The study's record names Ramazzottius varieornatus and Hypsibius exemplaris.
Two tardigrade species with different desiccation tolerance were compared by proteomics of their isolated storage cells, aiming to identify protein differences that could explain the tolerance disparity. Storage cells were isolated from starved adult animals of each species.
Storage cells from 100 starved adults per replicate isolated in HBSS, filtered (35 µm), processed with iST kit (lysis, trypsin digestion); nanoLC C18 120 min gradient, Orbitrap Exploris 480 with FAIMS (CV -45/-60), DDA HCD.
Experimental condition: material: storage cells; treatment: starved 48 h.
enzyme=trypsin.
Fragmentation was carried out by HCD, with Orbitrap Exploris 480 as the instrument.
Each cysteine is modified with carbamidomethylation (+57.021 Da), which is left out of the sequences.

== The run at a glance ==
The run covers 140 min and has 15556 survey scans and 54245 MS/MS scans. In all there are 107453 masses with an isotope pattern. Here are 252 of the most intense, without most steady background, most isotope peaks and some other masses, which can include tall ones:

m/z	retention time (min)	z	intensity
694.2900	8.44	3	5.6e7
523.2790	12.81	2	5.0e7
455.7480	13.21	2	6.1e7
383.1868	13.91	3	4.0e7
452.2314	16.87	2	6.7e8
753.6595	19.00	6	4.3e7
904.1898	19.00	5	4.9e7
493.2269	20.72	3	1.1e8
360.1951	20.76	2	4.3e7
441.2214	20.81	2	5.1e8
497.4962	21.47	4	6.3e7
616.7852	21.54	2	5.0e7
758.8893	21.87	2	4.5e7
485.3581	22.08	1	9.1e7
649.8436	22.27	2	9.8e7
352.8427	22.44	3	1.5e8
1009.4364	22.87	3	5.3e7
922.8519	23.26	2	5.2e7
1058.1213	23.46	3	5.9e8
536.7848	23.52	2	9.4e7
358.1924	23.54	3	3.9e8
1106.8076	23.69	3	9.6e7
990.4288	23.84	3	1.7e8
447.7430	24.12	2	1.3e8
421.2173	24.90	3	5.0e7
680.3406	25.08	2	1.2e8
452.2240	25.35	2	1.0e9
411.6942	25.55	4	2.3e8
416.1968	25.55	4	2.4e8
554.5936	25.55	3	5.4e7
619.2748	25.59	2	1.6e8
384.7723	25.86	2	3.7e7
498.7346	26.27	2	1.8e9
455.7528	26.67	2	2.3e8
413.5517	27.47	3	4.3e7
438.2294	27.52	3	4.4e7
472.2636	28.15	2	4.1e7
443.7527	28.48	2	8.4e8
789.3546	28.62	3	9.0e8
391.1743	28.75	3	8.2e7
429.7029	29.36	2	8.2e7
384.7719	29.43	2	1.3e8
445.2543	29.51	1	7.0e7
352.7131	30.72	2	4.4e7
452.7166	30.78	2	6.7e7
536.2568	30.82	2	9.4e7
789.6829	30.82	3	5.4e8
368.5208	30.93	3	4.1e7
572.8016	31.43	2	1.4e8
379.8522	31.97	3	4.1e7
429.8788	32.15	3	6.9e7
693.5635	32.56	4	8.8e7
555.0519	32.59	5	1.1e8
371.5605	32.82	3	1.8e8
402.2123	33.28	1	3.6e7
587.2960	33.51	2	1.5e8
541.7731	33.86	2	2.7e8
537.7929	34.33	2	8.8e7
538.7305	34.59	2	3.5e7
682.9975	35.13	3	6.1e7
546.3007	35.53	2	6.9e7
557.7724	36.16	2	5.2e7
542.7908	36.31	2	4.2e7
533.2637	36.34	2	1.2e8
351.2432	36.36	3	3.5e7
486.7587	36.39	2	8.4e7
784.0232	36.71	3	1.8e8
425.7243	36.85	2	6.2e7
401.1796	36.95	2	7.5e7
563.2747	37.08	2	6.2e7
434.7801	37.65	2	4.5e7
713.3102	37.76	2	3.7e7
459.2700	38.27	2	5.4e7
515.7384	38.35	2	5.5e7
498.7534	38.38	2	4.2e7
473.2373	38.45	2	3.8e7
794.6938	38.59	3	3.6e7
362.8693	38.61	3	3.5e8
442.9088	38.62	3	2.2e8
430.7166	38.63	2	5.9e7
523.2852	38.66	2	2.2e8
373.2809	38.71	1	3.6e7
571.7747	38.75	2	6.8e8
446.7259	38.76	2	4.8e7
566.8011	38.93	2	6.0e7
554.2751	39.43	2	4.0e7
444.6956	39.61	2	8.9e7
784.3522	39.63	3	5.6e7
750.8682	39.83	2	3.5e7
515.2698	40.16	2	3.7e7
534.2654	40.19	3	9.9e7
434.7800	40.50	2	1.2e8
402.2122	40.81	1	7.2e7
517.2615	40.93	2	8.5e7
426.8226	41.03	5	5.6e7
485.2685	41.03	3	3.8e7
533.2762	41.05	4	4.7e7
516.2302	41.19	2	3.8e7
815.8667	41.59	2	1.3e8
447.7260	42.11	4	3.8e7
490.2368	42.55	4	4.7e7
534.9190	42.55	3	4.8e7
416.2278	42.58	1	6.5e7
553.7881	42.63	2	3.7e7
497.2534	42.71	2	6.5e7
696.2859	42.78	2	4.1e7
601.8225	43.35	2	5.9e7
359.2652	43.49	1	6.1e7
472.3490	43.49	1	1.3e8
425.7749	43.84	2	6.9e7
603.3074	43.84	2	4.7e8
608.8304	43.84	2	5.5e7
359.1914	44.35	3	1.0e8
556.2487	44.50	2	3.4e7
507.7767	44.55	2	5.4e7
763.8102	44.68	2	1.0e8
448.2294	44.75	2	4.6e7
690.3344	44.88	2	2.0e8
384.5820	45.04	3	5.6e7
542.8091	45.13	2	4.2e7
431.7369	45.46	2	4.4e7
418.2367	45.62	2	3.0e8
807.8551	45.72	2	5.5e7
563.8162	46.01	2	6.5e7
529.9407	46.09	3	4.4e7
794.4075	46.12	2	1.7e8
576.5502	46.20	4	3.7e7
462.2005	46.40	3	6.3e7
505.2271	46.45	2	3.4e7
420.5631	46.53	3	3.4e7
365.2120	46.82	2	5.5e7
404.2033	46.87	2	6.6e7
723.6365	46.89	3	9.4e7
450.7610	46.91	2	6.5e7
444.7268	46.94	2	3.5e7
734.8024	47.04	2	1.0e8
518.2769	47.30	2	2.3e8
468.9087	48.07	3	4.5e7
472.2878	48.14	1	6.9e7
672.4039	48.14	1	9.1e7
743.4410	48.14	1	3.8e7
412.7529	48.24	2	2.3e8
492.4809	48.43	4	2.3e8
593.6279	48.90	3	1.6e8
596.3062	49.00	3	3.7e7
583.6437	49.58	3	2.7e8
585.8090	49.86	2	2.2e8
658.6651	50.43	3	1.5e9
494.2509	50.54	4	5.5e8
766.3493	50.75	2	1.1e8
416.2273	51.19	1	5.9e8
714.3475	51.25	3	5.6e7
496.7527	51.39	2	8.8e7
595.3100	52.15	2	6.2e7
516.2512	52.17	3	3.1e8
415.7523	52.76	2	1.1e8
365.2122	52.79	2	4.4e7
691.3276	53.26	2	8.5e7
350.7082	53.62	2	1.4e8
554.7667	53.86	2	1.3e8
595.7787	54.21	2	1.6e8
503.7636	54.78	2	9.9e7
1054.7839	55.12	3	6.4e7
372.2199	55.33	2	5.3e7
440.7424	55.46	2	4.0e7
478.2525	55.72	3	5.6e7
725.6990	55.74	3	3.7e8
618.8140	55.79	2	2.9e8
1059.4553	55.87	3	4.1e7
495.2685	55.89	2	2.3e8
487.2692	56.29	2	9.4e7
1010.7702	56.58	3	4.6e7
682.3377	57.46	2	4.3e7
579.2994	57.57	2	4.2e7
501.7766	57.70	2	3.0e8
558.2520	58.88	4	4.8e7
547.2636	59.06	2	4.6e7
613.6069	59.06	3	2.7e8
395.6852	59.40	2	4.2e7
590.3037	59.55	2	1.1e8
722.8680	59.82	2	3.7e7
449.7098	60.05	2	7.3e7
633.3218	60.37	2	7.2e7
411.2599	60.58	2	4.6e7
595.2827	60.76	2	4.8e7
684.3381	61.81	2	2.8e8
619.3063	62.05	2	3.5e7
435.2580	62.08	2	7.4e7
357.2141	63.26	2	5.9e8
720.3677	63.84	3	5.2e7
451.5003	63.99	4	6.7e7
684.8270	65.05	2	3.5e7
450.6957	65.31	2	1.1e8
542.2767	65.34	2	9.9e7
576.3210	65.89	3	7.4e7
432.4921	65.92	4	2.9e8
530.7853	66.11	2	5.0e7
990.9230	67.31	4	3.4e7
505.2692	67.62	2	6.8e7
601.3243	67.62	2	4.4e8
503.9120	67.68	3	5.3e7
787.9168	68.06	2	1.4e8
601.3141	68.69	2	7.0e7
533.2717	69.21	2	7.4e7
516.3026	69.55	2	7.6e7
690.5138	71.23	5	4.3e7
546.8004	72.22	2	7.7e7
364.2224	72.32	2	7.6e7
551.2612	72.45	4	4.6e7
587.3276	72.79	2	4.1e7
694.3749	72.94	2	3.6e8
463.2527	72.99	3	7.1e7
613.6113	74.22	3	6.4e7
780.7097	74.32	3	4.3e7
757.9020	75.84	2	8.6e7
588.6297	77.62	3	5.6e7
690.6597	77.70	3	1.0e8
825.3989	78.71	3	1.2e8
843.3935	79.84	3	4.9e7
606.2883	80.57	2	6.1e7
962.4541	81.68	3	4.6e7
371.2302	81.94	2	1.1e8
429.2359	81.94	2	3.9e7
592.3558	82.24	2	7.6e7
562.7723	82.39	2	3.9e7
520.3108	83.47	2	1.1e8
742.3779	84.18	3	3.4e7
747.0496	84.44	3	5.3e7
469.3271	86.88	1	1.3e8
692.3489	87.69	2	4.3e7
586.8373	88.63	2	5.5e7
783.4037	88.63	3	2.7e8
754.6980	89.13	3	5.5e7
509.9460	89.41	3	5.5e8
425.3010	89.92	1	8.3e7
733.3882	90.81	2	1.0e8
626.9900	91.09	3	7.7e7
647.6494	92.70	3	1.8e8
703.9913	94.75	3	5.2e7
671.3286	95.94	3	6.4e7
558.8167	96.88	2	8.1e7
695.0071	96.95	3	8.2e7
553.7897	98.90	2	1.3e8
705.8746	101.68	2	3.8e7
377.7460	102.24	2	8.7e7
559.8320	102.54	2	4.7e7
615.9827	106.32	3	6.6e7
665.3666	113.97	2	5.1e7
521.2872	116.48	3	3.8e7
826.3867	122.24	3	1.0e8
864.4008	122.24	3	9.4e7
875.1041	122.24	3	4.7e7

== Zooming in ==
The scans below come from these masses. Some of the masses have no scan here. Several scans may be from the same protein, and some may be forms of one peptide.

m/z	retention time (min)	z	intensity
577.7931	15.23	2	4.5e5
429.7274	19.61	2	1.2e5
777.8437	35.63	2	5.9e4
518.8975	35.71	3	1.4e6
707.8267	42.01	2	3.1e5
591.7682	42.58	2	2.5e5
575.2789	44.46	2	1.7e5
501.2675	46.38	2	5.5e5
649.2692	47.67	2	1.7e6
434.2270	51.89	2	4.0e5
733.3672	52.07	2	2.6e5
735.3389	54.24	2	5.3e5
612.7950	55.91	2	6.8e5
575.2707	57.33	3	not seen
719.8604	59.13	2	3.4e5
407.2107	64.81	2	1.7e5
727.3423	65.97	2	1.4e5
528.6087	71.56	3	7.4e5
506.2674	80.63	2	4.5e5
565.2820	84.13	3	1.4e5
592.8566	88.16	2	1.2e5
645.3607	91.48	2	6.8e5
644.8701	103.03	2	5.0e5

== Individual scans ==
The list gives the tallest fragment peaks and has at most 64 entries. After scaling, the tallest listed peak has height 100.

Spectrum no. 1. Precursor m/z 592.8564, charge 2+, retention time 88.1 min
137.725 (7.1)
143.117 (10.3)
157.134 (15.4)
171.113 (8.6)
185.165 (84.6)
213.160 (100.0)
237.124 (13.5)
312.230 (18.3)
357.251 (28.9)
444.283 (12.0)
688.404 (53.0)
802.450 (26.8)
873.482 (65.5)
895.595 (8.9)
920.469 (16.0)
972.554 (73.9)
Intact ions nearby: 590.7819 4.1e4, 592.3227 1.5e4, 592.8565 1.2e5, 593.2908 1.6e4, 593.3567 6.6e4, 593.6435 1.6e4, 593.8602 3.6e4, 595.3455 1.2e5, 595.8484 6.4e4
Putative peptide: VLVANPFSPLK [0.99]
Peak labels: 357.251: y_3, 444.283: y_4, 688.404: y_6, 802.450: y_7, 873.482: y_8, 972.554: y_9, 213.160: b_2, 312.230: b_3, 185.165: a_2, 143.117: int(VA-CO), 171.113: int(VA)

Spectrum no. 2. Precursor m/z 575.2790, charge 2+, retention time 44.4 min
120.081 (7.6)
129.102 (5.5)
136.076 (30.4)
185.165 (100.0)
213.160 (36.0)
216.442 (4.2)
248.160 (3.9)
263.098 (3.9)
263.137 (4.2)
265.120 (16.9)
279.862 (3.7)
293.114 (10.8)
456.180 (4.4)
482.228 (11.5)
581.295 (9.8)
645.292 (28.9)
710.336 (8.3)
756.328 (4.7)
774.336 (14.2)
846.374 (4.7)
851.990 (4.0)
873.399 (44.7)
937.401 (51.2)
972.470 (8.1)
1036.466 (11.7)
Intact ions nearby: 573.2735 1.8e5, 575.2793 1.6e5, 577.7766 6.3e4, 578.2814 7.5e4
Putative peptide: IVYEYSM[Oxidation]TK [0.99]
Peak labels: 248.160: y_2, 482.228: y_4, 645.292: y_5, 774.336: y_6, 937.401: y_7, 1036.466: y_8, 213.160: b_2, 129.102: y_1-H2O, 581.295: y_5-CH4SO, 710.336: y_6-CH4SO, 756.328: y_6-H2O, 873.399: y_7-CH4SO, 972.470: y_8-CH4SO, 185.165: a_2, 265.120: int(YE-CO), 293.114: int(YE), 456.180: int(YEY), 136.076: immonium Y

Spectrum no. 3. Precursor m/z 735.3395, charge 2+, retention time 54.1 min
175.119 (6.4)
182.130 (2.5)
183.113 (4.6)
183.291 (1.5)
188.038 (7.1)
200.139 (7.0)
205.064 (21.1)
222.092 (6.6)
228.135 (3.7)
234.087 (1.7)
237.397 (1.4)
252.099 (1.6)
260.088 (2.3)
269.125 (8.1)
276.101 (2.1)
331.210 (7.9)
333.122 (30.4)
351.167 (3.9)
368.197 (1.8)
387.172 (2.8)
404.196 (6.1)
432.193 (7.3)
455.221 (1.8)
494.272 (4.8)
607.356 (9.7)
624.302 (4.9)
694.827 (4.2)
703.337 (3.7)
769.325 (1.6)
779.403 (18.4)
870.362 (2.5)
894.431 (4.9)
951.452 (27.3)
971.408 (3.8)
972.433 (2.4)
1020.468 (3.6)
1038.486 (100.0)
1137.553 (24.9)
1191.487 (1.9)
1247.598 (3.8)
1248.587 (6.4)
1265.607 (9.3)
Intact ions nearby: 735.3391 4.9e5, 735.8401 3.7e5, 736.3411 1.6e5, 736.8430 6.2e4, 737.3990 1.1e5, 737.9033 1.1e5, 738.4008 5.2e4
Putative peptide: GM[Oxidation]QVSGDGDLYGVR [0.99]
Peak labels: 175.119: y_1, 331.210: y_3, 494.272: y_4, 607.356: y_5, 779.403: y_7, 894.431: y_8, 951.452: y_9, 1038.486: y_10, 1137.553: y_11, 1265.607: y_12, 205.064: b_2, 333.122: b_3, 432.193: b_4, 1020.468: y_10-H2O, 1247.598: y_12-H2O, 1248.587: y_12-NH3, 624.302: y_12-H2O++, 269.125: b_3-CH4SO, 404.196: a_4, 703.337: p-CH4SO++, 200.139: int(QV-CO), 228.135: int(QV), 260.088: int(SGD), 276.101: int(M[Oxidation]Q)

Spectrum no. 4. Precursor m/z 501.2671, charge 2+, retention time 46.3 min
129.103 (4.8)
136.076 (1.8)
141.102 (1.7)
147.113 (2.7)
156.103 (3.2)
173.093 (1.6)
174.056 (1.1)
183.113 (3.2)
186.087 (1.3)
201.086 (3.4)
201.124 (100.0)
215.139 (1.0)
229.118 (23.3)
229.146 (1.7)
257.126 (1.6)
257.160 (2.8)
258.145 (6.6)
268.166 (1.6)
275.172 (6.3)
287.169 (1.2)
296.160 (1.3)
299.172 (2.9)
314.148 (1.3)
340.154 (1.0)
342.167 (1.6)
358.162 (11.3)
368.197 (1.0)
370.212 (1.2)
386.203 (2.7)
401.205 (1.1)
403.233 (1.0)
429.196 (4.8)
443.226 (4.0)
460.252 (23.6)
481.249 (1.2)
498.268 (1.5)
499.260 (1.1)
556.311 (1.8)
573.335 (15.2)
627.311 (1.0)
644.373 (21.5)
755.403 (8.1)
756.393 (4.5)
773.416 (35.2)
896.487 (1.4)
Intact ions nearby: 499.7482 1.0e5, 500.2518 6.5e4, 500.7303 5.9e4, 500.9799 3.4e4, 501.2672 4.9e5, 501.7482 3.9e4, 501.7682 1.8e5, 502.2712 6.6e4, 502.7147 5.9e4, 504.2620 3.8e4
Putative peptide: DIEALGQQK [0.99]
Peak labels: 147.113: y_1, 275.172: y_2, 403.233: y_3, 460.252: y_4, 573.335: y_5, 287.169: y_5++, 644.373: y_6, 773.416: y_7, 229.118: b_2, 358.162: b_3, 429.196: b_4, 129.103: y_1-H2O, 257.160: y_2-H2O, 258.145: y_2-NH3, 386.203: y_3-NH3, 443.226: y_4-NH3, 556.311: y_5-NH3, 755.403: y_7-H2O, 756.393: y_7-NH3, 340.154: b_3-H2O, 201.124: a_2, 401.205: a_4, 173.093: int(EA-CO), 186.087: int(GQ), 201.086: int(EA), 257.126: int(QQ), 299.172: int(LGQ), 314.148: int(GQQ)

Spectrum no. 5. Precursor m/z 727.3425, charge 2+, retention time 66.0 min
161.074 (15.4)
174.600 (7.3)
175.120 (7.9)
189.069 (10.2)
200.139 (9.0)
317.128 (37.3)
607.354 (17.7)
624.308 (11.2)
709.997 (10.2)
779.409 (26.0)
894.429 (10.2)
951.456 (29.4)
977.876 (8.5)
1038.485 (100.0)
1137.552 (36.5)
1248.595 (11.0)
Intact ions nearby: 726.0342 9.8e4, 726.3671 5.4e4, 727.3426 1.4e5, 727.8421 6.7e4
Against scan 3, the neutral mass is about 15.99 Da lighter. Shared peaks include that scan's y_1, y_5, y_7, y_8, y_9, y_10 and y_11. Shifted by that mass: scan 3's b_2 to 189.069, b_3 to 317.128.
Putative peptide: GMQVSGDGDLYGVR [0.99]
Peak labels: 175.120: y_1, 607.354: y_5, 779.409: y_7, 894.429: y_8, 951.456: y_9, 1038.485: y_10, 1137.552: y_11, 189.069: b_2, 317.128: b_3, 1248.595: y_12-NH3, 624.308: y_12-H2O++, 161.074: a_2

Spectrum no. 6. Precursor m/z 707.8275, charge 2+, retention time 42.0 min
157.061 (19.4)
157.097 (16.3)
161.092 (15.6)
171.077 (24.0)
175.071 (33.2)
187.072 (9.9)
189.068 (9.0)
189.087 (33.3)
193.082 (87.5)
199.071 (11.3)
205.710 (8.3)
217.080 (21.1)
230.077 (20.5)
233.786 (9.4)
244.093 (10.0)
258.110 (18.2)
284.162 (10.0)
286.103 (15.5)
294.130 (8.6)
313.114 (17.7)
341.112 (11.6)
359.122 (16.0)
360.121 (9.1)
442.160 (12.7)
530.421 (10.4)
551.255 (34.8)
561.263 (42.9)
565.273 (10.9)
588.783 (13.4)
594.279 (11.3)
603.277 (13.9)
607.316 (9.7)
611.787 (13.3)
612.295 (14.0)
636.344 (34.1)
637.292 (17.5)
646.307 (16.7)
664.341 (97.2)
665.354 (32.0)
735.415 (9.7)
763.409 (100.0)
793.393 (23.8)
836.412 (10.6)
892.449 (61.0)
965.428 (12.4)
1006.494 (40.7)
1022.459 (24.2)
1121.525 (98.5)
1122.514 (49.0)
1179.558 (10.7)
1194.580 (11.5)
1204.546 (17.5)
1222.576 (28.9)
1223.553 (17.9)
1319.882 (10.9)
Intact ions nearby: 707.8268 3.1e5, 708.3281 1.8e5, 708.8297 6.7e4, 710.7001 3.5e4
Putative peptide: VGEGAHLVENDTSS [0.99]
Peak labels: 193.082: y_2, 294.130: y_3, 157.097: b_2, 551.255: b_6, 664.341: b_7, 763.409: b_8, 892.449: b_9, 1006.494: b_10, 1121.525: b_11, 561.263: b_11++, 1222.576: b_12, 611.787: b_12++, 175.071: y_2-H2O, 1204.546: b_12-H2O, 603.277: b_12-NH3++, 646.307: b_13-H2O++, 636.344: a_7, 735.415: a_8, 1194.580: a_12, 161.092: int(TS-CO), 171.077: int(TS-H2O), 187.072: int(GE), 189.087: int(TS), 199.071: int(DT-H2O), 217.080: int(DT), 230.077: int(ND), 244.093: int(EN), 258.110: int(EGA), 359.122: int(END)

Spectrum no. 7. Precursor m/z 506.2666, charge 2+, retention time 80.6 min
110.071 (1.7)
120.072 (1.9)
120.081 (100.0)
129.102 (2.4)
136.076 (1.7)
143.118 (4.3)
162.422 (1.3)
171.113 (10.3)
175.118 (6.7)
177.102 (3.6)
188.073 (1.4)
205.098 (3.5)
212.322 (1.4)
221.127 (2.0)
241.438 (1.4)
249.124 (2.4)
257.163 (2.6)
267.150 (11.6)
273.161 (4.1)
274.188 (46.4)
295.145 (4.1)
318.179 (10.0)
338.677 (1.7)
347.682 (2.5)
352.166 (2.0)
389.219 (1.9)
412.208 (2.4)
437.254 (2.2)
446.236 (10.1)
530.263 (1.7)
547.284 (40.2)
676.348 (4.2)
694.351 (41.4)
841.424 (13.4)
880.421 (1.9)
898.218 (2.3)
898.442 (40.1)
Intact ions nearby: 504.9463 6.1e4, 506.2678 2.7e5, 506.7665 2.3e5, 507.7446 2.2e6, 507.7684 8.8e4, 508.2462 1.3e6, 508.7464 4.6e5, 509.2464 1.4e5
Putative peptide: LGFFTGDVR [0.99]
Peak labels: 175.118: y_1, 274.188: y_2, 389.219: y_3, 446.236: y_4, 547.284: y_5, 694.351: y_6, 347.682: y_6++, 841.424: y_7, 898.442: y_8, 171.113: b_2, 318.179: b_3, 257.163: y_2-NH3, 530.263: y_5-NH3, 676.348: y_6-H2O, 338.677: y_6-H2O++, 412.208: y_7-H2O++, 143.118: a_2, 177.102: int(GF-CO), 205.098: int(GF), 221.127: int(FT-CO), 249.124: int(FT), 267.150: int(FF-CO), 295.145: int(FF), 352.166: int(GFF), 120.081: immonium F

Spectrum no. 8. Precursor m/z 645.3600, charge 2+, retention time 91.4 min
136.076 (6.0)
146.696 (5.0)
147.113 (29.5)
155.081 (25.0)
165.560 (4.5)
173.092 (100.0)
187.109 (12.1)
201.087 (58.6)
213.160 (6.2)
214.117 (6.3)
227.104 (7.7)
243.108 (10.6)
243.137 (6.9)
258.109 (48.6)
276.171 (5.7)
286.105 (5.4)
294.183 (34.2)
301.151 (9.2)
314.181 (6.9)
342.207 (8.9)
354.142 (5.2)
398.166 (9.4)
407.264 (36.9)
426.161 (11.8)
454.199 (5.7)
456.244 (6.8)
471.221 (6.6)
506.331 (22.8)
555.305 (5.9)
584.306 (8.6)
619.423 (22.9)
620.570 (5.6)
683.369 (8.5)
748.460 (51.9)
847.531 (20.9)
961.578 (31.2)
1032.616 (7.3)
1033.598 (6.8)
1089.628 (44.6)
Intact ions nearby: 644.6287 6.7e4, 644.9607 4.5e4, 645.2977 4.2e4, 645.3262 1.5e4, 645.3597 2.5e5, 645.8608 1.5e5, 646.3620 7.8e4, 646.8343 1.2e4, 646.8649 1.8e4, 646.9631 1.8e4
Putative peptide: AEGANVELVLFK [0.99]
Peak labels: 147.113: y_1, 294.183: y_2, 407.264: y_3, 506.331: y_4, 619.423: y_5, 748.460: y_6, 847.531: y_7, 961.578: y_8, 1032.616: y_9, 1089.628: y_10, 201.087: b_2, 258.109: b_3, 276.171: y_2-H2O, 426.161: b_5-NH3, 173.092: a_2, 213.160: int(LV), 243.108: int(GAN), 243.137: int(EL), 456.244: int(NVEL)

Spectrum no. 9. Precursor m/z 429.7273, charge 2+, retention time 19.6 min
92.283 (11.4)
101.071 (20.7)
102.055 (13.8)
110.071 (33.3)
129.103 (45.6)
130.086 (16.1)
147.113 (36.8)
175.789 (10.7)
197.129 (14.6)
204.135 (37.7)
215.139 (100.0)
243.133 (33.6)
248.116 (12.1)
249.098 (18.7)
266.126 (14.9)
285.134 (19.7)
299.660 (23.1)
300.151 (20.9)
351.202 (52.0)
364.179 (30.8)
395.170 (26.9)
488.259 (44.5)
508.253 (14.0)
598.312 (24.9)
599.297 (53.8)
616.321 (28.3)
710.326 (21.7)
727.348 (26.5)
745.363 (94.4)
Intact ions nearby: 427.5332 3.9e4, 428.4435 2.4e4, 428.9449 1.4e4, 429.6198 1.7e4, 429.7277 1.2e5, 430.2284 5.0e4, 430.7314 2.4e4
Putative peptide: LEQHFGK [0.99]
Peak labels: 147.113: y_1, 204.135: y_2, 351.202: y_3, 488.259: y_4, 616.321: y_5, 745.363: y_6, 243.133: b_2, 508.253: b_4, 129.103: y_1-H2O, 130.086: y_1-NH3, 599.297: y_5-NH3, 300.151: y_5-NH3++, 727.348: y_6-H2O, 364.179: y_6-H2O++, 215.139: a_2, 266.126: int(QH), 285.134: int(HF), 395.170: int(EQH), 101.071: immonium Q, 102.055: immonium E, 110.071: immonium H

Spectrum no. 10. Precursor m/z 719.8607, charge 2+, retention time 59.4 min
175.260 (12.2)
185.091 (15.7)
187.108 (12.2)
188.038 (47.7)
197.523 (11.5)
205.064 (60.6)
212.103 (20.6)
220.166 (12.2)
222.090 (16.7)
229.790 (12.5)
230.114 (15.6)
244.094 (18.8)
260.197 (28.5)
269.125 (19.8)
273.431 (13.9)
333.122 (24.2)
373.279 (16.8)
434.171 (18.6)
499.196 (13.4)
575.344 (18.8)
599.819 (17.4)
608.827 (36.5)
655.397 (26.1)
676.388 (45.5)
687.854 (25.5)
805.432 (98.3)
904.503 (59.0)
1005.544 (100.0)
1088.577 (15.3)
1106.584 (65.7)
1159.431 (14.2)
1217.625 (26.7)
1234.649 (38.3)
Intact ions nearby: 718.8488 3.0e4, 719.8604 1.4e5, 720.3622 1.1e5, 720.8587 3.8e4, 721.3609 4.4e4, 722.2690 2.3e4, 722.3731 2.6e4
Putative peptide: GM[Oxidation]QTTVETSDLLK [0.99]
Peak labels: 260.197: y_2, 373.279: y_3, 575.344: y_5, 676.388: y_6, 805.432: y_7, 904.503: y_8, 1005.544: y_9, 1106.584: y_10, 1234.649: y_11, 205.064: b_2, 333.122: b_3, 434.171: b_4, 1088.577: y_10-H2O, 1217.625: y_11-NH3, 608.827: y_11-H2O++, 269.125: b_3-CH4SO, 687.854: p-CH4SO++, 212.103: int(QT-H2O), 230.114: int(QT)

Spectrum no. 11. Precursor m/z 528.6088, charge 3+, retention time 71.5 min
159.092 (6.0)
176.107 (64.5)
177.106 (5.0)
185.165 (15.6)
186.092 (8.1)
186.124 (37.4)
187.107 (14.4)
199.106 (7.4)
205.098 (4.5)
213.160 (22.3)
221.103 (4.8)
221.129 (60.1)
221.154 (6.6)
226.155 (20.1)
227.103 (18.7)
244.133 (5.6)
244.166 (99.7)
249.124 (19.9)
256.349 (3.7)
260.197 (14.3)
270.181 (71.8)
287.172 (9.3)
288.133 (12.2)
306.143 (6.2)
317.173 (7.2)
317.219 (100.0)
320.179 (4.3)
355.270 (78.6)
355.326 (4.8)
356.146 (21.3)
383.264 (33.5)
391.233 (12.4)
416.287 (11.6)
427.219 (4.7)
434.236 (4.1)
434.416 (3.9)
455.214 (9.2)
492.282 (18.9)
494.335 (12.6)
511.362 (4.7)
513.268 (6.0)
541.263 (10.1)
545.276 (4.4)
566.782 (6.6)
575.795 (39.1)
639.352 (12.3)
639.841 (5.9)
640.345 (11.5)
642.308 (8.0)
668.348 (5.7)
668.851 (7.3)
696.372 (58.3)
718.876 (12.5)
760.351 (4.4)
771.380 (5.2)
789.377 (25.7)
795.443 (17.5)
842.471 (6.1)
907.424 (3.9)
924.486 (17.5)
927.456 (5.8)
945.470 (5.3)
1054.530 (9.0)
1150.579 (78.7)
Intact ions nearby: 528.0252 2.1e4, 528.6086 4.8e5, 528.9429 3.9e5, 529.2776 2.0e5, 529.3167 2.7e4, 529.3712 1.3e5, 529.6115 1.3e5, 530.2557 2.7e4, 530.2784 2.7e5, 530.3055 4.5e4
Putative peptide: FTGKPEEVGFTFPK [0.99]
Peak labels: 244.166: y_2, 391.233: y_3, 492.282: y_4, 639.352: y_5, 320.179: y_5++, 696.372: y_6, 795.443: y_7, 924.486: y_8, 1150.579: y_10, 575.795: y_10++, 639.841: y_11++, 668.348: y_12++, 718.876: y_13++, 249.124: b_2, 306.143: b_3, 434.236: b_4, 789.377: b_7, 945.470: b_9, 226.155: y_2-H2O, 288.133: b_3-H2O, 927.456: b_9-H2O, 221.129: a_2, 186.124: int(GK), 199.106: int(PE-CO), 205.098: int(GF), 227.103: int(PE), 287.172: int(TGK), 356.146: int(PEE), 455.214: int(PEEV), 668.851: y_12++ isotope

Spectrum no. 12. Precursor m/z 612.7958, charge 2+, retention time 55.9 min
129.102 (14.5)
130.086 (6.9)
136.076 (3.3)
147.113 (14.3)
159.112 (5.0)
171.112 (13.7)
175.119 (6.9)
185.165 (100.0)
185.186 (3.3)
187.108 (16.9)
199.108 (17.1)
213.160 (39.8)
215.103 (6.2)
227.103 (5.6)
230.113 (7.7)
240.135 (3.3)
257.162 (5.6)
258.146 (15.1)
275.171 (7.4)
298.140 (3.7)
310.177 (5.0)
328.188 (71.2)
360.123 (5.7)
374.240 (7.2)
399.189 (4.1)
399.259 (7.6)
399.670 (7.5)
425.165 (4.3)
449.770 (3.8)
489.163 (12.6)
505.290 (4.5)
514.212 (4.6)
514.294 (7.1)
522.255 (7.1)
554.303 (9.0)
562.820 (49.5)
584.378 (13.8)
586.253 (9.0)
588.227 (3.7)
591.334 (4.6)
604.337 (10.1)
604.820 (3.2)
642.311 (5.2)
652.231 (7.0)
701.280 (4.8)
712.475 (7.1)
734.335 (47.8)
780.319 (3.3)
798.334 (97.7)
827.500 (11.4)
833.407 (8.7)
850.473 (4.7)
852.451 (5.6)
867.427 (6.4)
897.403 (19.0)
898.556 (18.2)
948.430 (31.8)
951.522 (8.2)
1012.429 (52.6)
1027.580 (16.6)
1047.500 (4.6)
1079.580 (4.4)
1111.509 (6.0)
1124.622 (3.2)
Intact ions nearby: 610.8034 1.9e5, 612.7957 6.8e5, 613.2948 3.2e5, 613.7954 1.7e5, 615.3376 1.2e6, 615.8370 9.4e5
Putative peptide: LVDVPDM[Oxidation]EYK [0.99]
Peak labels: 147.113: y_1, 310.177: y_2, 586.253: y_4, 701.280: y_5, 798.334: y_6, 399.670: y_6++, 897.403: y_7, 1012.429: y_8, 213.160: b_2, 328.188: b_3, 129.102: y_1-H2O, 130.086: y_1-NH3, 522.255: y_4-CH4SO, 734.335: y_6-CH4SO, 780.319: y_6-H2O, 833.407: y_7-CH4SO, 948.430: y_8-CH4SO, 1047.500: y_9-CH4SO, 185.165: a_2, 187.108: int(VD-CO), 215.103: int(VD), 360.123: int(PDM[Oxidation]), 489.163: int(PDM[Oxidation]E), 652.231: int(PDM[Oxidation]EY), 136.076: immonium Y

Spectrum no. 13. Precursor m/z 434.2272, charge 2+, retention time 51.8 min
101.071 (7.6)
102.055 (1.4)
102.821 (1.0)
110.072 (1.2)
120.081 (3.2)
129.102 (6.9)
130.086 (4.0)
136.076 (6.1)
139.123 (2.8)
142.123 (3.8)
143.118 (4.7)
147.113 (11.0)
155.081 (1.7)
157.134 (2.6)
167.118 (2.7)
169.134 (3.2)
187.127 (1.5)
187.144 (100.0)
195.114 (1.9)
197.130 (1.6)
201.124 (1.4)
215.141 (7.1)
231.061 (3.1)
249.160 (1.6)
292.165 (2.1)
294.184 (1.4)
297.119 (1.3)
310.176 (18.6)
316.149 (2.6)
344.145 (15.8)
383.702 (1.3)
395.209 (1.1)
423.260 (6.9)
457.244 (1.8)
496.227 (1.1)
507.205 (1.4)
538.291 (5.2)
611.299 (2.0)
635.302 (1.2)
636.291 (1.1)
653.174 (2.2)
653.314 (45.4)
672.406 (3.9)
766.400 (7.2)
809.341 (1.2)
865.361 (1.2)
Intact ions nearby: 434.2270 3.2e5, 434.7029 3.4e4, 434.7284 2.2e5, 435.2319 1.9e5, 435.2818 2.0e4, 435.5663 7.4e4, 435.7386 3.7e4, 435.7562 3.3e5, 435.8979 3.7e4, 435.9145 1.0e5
Putative peptide: TIDDLYK [0.99]
Peak labels: 147.113: y_1, 310.176: y_2, 423.260: y_3, 538.291: y_4, 653.314: y_5, 766.400: y_6, 383.702: y_6++, 215.141: b_2, 129.102: y_1-H2O, 130.086: y_1-NH3, 292.165: y_2-H2O, 635.302: y_5-H2O, 636.291: y_5-NH3, 197.130: b_2-H2O, 187.144: a_2, 231.061: int(DD), 344.145: int(IDD), 507.205: int(DDLY), 136.076: immonium Y

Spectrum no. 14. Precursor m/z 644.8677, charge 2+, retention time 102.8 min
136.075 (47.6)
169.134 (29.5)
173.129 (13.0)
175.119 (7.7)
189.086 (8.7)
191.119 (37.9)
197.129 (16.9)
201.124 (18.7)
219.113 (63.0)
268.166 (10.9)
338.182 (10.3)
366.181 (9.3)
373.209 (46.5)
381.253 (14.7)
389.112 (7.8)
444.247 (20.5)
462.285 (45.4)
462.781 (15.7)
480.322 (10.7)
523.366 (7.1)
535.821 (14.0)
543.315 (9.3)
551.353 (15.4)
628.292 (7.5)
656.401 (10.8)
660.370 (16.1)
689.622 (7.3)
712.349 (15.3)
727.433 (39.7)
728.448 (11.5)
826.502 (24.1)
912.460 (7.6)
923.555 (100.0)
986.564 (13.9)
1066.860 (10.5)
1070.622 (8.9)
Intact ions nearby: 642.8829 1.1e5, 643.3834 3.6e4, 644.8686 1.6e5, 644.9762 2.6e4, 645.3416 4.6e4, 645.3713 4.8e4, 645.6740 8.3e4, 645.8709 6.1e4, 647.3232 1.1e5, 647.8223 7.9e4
Putative peptide: FAFPVALVAPEK [0.99]
Peak labels: 373.209: y_3, 444.247: y_4, 543.315: y_5, 656.401: y_6, 727.433: y_7, 826.502: y_8, 923.555: y_9, 462.285: y_9++, 1070.622: y_10, 535.821: y_10++, 219.113: b_2, 366.181: b_3, 191.119: a_2, 338.182: a_3, 169.134: int(PV-CO), 197.129: int(PV), 268.166: int(PVA), 381.253: int(PVAL), 480.322: int(PVALV), 551.353: int(PVALVA)

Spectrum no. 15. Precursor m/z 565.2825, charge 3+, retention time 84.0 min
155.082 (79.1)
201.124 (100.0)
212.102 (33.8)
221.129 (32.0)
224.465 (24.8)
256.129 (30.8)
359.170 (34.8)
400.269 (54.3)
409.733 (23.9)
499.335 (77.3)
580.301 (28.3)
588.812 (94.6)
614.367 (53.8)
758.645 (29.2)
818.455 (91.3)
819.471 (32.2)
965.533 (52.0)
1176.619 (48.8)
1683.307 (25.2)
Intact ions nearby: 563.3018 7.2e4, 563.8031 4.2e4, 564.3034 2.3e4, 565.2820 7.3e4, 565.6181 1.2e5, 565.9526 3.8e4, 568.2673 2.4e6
Putative peptide: GPTFDPNFGFDVPRK [0.99]
Peak labels: 400.269: y_3, 499.335: y_4, 614.367: y_5, 818.455: y_7, 409.733: y_7++, 965.533: y_8, 1176.619: y_10, 588.812: y_10++, 155.082: b_2, 256.129: b_3, 580.301: y_10-NH3++, 212.102: int(PN), 359.170: int(PNF)

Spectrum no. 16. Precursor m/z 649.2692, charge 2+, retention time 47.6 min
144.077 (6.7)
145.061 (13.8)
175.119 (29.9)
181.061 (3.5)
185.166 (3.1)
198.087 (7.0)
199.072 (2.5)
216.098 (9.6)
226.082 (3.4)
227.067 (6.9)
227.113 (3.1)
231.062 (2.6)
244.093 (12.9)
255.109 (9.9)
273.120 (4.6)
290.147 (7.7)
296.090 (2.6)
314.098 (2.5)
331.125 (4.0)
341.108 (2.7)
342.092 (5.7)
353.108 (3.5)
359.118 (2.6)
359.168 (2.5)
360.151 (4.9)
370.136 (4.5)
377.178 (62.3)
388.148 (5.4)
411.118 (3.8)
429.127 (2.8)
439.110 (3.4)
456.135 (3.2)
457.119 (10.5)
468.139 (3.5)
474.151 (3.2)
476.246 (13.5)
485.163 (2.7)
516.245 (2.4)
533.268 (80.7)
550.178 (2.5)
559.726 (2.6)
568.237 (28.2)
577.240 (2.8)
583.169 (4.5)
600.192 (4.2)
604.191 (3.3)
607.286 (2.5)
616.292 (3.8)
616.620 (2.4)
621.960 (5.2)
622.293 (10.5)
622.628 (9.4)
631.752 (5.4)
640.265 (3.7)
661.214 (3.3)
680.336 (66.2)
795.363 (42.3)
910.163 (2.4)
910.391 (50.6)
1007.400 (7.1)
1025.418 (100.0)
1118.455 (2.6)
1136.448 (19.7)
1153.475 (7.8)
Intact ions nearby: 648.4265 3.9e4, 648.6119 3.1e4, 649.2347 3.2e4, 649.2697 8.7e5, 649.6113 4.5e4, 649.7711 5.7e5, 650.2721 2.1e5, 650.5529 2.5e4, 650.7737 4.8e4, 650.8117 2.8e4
Putative peptide: GSQDDDFGVSDR [0.99]
Peak labels: 175.119: y_1, 290.147: y_2, 377.178: y_3, 476.246: y_4, 533.268: y_5, 680.336: y_6, 795.363: y_7, 910.391: y_8, 1025.418: y_9, 1153.475: y_10, 577.240: y_10++, 145.061: b_2, 273.120: b_3, 388.148: b_4, 359.168: y_3-H2O, 360.151: y_3-NH3, 516.245: y_5-NH3, 1007.400: y_9-H2O, 1136.448: y_10-NH3, 568.237: y_10-H2O++, 255.109: b_3-H2O, 370.136: b_4-H2O, 485.163: b_5-H2O, 600.192: b_6-H2O, 640.265: p-H2O++, 198.087: int(SQ-H2O), 216.098: int(SQ), 231.062: int(DD), 244.093: int(QD), 331.125: int(SQD), 359.118: int(QDD)

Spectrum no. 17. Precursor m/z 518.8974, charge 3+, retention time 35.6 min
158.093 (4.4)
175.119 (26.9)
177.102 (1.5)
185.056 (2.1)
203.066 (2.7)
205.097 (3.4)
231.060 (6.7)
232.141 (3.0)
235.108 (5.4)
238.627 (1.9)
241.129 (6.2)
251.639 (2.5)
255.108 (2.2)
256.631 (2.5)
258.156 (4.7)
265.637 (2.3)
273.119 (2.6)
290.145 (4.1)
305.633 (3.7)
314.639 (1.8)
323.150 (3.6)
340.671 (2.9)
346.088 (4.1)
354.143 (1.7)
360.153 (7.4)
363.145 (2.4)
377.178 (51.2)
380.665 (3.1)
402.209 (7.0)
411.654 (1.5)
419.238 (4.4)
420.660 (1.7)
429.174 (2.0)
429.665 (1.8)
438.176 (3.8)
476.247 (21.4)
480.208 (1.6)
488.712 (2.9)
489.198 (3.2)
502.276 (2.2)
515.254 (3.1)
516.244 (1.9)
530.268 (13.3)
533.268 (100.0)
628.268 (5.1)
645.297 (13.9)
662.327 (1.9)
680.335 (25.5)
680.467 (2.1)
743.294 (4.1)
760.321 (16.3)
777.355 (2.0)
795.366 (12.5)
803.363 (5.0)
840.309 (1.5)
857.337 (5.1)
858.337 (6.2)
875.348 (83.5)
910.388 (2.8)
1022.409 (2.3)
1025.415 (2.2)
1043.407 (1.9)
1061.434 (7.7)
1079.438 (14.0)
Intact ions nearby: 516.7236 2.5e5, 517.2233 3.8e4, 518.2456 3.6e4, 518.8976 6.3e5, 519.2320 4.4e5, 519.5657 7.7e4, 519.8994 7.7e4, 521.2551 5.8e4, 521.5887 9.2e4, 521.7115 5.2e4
Relative to scan 16, the neutral mass is about 257.15 Da heavier. Recurring here: that scan's y_2, y_3, y_4, y_5, y_6, y_7, y_8 and y_9. Moved by the same mass: scan 16's b_2 to 402.209 (b_4 here), b_3 to 530.268 (b_5 here), b_4 to 645.297 (b_6 here).
Putative peptide: TRGSQDDDFGVSDR [0.99]
Peak labels: 175.119: y_1, 290.145: y_2, 377.178: y_3, 476.247: y_4, 238.627: y_4++, 533.268: y_5, 680.335: y_6, 340.671: y_6++, 795.366: y_7, 910.388: y_8, 1025.415: y_9, 258.156: b_2, 158.093: b_3++, 402.209: b_4, 530.268: b_5, 265.637: b_5++, 645.297: b_6, 323.150: b_6++, 760.321: b_7, 380.665: b_7++, 875.348: b_8, 438.176: b_8++, 1022.409: b_9, 1079.438: b_10, 273.119: y_2-NH3, 360.153: y_3-NH3, 515.254: y_5-H2O, 516.244: y_5-NH3, 662.327: y_6-H2O, 777.355: y_7-H2O, 241.129: b_2-NH3, 256.631: b_5-H2O++, 628.268: b_6-NH3, 314.639: b_6-NH3++, 743.294: b_7-NH3, 857.337: b_8-H2O, 429.174: b_8-H2O++, 429.665: b_8-NH3++, 1061.434: b_10-H2O, 502.276: a_5, 177.102: int(FG-CO), 185.056: int(SD-H2O), 203.066: int(SD), 205.097: int(FG), 231.060: int(DD), 346.088: int(DDD)

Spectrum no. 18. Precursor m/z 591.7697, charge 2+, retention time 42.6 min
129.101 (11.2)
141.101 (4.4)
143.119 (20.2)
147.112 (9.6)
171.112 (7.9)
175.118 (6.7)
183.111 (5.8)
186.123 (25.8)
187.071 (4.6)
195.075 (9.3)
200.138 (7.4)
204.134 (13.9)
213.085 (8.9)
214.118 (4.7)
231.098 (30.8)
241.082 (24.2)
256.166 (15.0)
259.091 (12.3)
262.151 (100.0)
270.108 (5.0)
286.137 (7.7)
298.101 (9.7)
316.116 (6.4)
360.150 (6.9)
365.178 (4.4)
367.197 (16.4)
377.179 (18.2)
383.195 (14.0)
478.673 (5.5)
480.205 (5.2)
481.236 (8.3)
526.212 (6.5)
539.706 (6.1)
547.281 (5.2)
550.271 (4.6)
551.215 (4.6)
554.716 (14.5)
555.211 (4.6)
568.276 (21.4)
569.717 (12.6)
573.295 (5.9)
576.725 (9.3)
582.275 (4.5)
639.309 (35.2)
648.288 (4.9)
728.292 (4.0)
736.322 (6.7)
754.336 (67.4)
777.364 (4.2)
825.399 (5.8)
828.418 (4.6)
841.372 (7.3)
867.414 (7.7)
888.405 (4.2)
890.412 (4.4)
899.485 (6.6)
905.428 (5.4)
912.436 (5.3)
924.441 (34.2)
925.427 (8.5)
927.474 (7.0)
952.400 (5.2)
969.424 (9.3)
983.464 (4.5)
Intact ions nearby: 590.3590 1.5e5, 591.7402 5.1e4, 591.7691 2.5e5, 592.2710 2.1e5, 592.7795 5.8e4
Putative peptide: EEGLDASNYGK [0.99]
Peak labels: 147.112: y_1, 204.134: y_2, 367.197: y_3, 481.236: y_4, 568.276: y_5, 639.309: y_6, 754.336: y_7, 867.414: y_8, 924.441: y_9, 259.091: b_2, 316.116: b_3, 129.101: y_1-H2O, 186.123: y_2-H2O, 550.271: y_5-H2O, 736.322: y_7-H2O, 241.082: b_2-H2O, 298.101: b_3-H2O, 526.212: b_5-H2O, 231.098: a_2, 143.119: int(GL-CO), 171.112: int(GL), 187.071: int(EG)

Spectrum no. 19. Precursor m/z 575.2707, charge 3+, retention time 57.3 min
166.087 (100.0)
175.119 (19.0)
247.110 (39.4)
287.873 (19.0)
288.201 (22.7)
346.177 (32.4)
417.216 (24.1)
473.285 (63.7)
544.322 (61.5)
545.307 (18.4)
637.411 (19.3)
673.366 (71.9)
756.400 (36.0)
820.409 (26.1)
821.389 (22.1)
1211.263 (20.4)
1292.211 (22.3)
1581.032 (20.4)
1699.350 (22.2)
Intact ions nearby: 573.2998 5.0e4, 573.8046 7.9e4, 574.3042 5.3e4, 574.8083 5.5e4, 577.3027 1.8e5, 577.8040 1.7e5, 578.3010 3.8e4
Putative peptide: VM[Oxidation]VATQEEM[Oxidation]EAANLR [0.99]
Peak labels: 175.119: y_1, 288.201: y_2, 473.285: y_4, 544.322: y_5, 673.366: y_6, 820.409: y_7, 247.110: b_2, 346.177: b_3, 417.216: b_4, 756.400: y_7-CH4SO

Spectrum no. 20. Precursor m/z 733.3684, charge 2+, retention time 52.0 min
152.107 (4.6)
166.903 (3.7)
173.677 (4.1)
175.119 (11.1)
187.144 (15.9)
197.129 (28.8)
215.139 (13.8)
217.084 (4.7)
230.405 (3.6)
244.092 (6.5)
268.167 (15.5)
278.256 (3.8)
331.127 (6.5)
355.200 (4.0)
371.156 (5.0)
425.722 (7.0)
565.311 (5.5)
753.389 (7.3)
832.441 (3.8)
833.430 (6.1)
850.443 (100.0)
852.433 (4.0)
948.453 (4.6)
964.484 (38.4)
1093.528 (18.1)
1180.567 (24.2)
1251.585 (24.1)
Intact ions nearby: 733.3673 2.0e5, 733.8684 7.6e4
Putative peptide: LTASENPSTNYIR [0.99]
Peak labels: 175.119: y_1, 565.311: y_4, 753.389: y_6, 850.443: y_7, 425.722: y_7++, 964.484: y_8, 1093.528: y_9, 1180.567: y_10, 215.139: b_2, 197.129: b_2-H2O, 268.167: b_3-H2O, 355.200: b_4-H2O, 187.144: a_2, 244.092: int(EN), 331.127: int(SEN)

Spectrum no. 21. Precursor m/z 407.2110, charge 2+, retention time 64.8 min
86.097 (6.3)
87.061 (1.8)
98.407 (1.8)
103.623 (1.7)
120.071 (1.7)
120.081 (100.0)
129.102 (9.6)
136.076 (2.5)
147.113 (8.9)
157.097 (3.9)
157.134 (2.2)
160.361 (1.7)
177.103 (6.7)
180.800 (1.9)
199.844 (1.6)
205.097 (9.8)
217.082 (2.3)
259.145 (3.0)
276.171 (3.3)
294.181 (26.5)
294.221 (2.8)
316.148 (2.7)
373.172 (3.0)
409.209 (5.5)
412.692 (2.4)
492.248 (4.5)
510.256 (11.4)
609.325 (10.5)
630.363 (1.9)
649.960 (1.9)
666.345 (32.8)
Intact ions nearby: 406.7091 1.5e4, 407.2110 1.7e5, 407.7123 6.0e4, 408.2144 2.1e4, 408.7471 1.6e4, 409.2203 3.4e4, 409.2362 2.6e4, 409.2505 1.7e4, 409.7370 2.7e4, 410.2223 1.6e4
Putative peptide: FGVTDFK [0.99]
Peak labels: 147.113: y_1, 294.181: y_2, 409.209: y_3, 510.256: y_4, 609.325: y_5, 666.345: y_6, 205.097: b_2, 129.102: y_1-H2O, 492.248: y_4-H2O, 177.103: a_2, 276.171: a_3, 157.097: int(GV), 217.082: int(TD), 316.148: int(VTD), 373.172: int(GVTD), 120.081: immonium F

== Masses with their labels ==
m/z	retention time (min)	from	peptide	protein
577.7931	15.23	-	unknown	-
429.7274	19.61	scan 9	LEQHFGK	Long-chain-fatty-acid--CoA ligase (A0A1D1UXZ7)
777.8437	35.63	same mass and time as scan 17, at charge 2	TRGSQDDDFGVSDR	Uncharacterized protein (A0A1D1VHQ1)
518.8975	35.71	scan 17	TRGSQDDDFGVSDR	Uncharacterized protein (A0A1D1VHQ1)
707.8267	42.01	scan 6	VGEGAHLVENDTSS	Diphosphomevalonate decarboxylase (A0A1D1V649)
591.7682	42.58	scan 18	EEGLDASNYGK	Long-chain-fatty-acid--CoA ligase (A0A1D1UXZ7)
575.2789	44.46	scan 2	IVYEYSM[Oxidation]TK	NYN domain-containing protein (A0A1D1VQS4)
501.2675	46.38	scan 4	DIEALGQQK	Long-chain-fatty-acid--CoA ligase (A0A1D1UXZ7)
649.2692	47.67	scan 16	GSQDDDFGVSDR	Uncharacterized protein (A0A1D1VHQ1)
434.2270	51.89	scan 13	TIDDLYK	Long-chain-fatty-acid--CoA ligase (A0A1D1UXZ7)
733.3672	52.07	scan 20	LTASENPSTNYIR	Uncharacterized protein (A0A1D1VHQ1)
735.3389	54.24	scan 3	GM[Oxidation]QVSGDGDLYGVR	Long-chain-fatty-acid--CoA ligase (A0A1D1UXZ7)
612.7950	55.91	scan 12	LVDVPDM[Oxidation]EYK	Long-chain-fatty-acid--CoA ligase (A0A1D1UXZ7)
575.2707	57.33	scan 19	VM[Oxidation]VATQEEM[Oxidation]EAANLR	NADH dehydrogenase [ubiquinone] 1 beta subcomplex subunit 7 (A0A1D1VTR3)
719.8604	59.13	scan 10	GM[Oxidation]QTTVETSDLLK	Diphosphomevalonate decarboxylase (A0A1D1V649)
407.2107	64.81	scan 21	FGVTDFK	Diphosphomevalonate decarboxylase (A0A1D1V649)
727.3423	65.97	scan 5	GMQVSGDGDLYGVR	Long-chain-fatty-acid--CoA ligase (A0A1D1UXZ7)
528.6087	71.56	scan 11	FTGKPEEVGFTFPK	Long-chain-fatty-acid--CoA ligase (A0A1D1UXZ7)
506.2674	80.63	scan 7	LGFFTGDVR	Long-chain-fatty-acid--CoA ligase (A0A1D1UXZ7)
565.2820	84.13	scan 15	GPTFDPNFGFDVPRK	NADH dehydrogenase [ubiquinone] 1 beta subcomplex subunit 7 (A0A1D1VTR3)
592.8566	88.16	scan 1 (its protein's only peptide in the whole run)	VLVANPFSPLK	NIPSNAP domain-containing protein (A0A1D1VBT0) (rests on one peptide)
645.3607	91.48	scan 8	AEGANVELVLFK	Long-chain-fatty-acid--CoA ligase (A0A1D1UXZ7)
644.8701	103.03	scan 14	FAFPVALVAPEK	Long-chain-fatty-acid--CoA ligase (A0A1D1UXZ7)

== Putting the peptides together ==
- Scans 3, 4, 5, 7, 8, 9, 11, 12, 13, 14 and 18: 10 peptides of Long-chain-fatty-acid--CoA ligase (RvY_04290-1, A0A1D1UXZ7). These scans cover residues 60-73, 82-95, 220-240, 322-330, 473-482, 555-561, 576-587, 596-606 and 671-677 of its 682 residues.
- Scans 6, 10 and 21: 3 peptides of Diphosphomevalonate decarboxylase (RvY_07700, A0A1D1V649). These scans cover residues 214-226, 330-336 and 370-383 of its 383 residues.
- Scans 15 and 19: 2 peptides of NADH dehydrogenase [ubiquinone] 1 beta subcomplex subunit 7 (RvY_14659-1, A0A1D1VTR3). These scans cover residues 32-46 and 49-63 of its 146 residues.
- Scans 16, 17 and 20: 3 peptides of Uncharacterized protein (RvY_10575-1, A0A1D1VHQ1). These scans cover residues 25-38 and 46-58 of its 216 residues.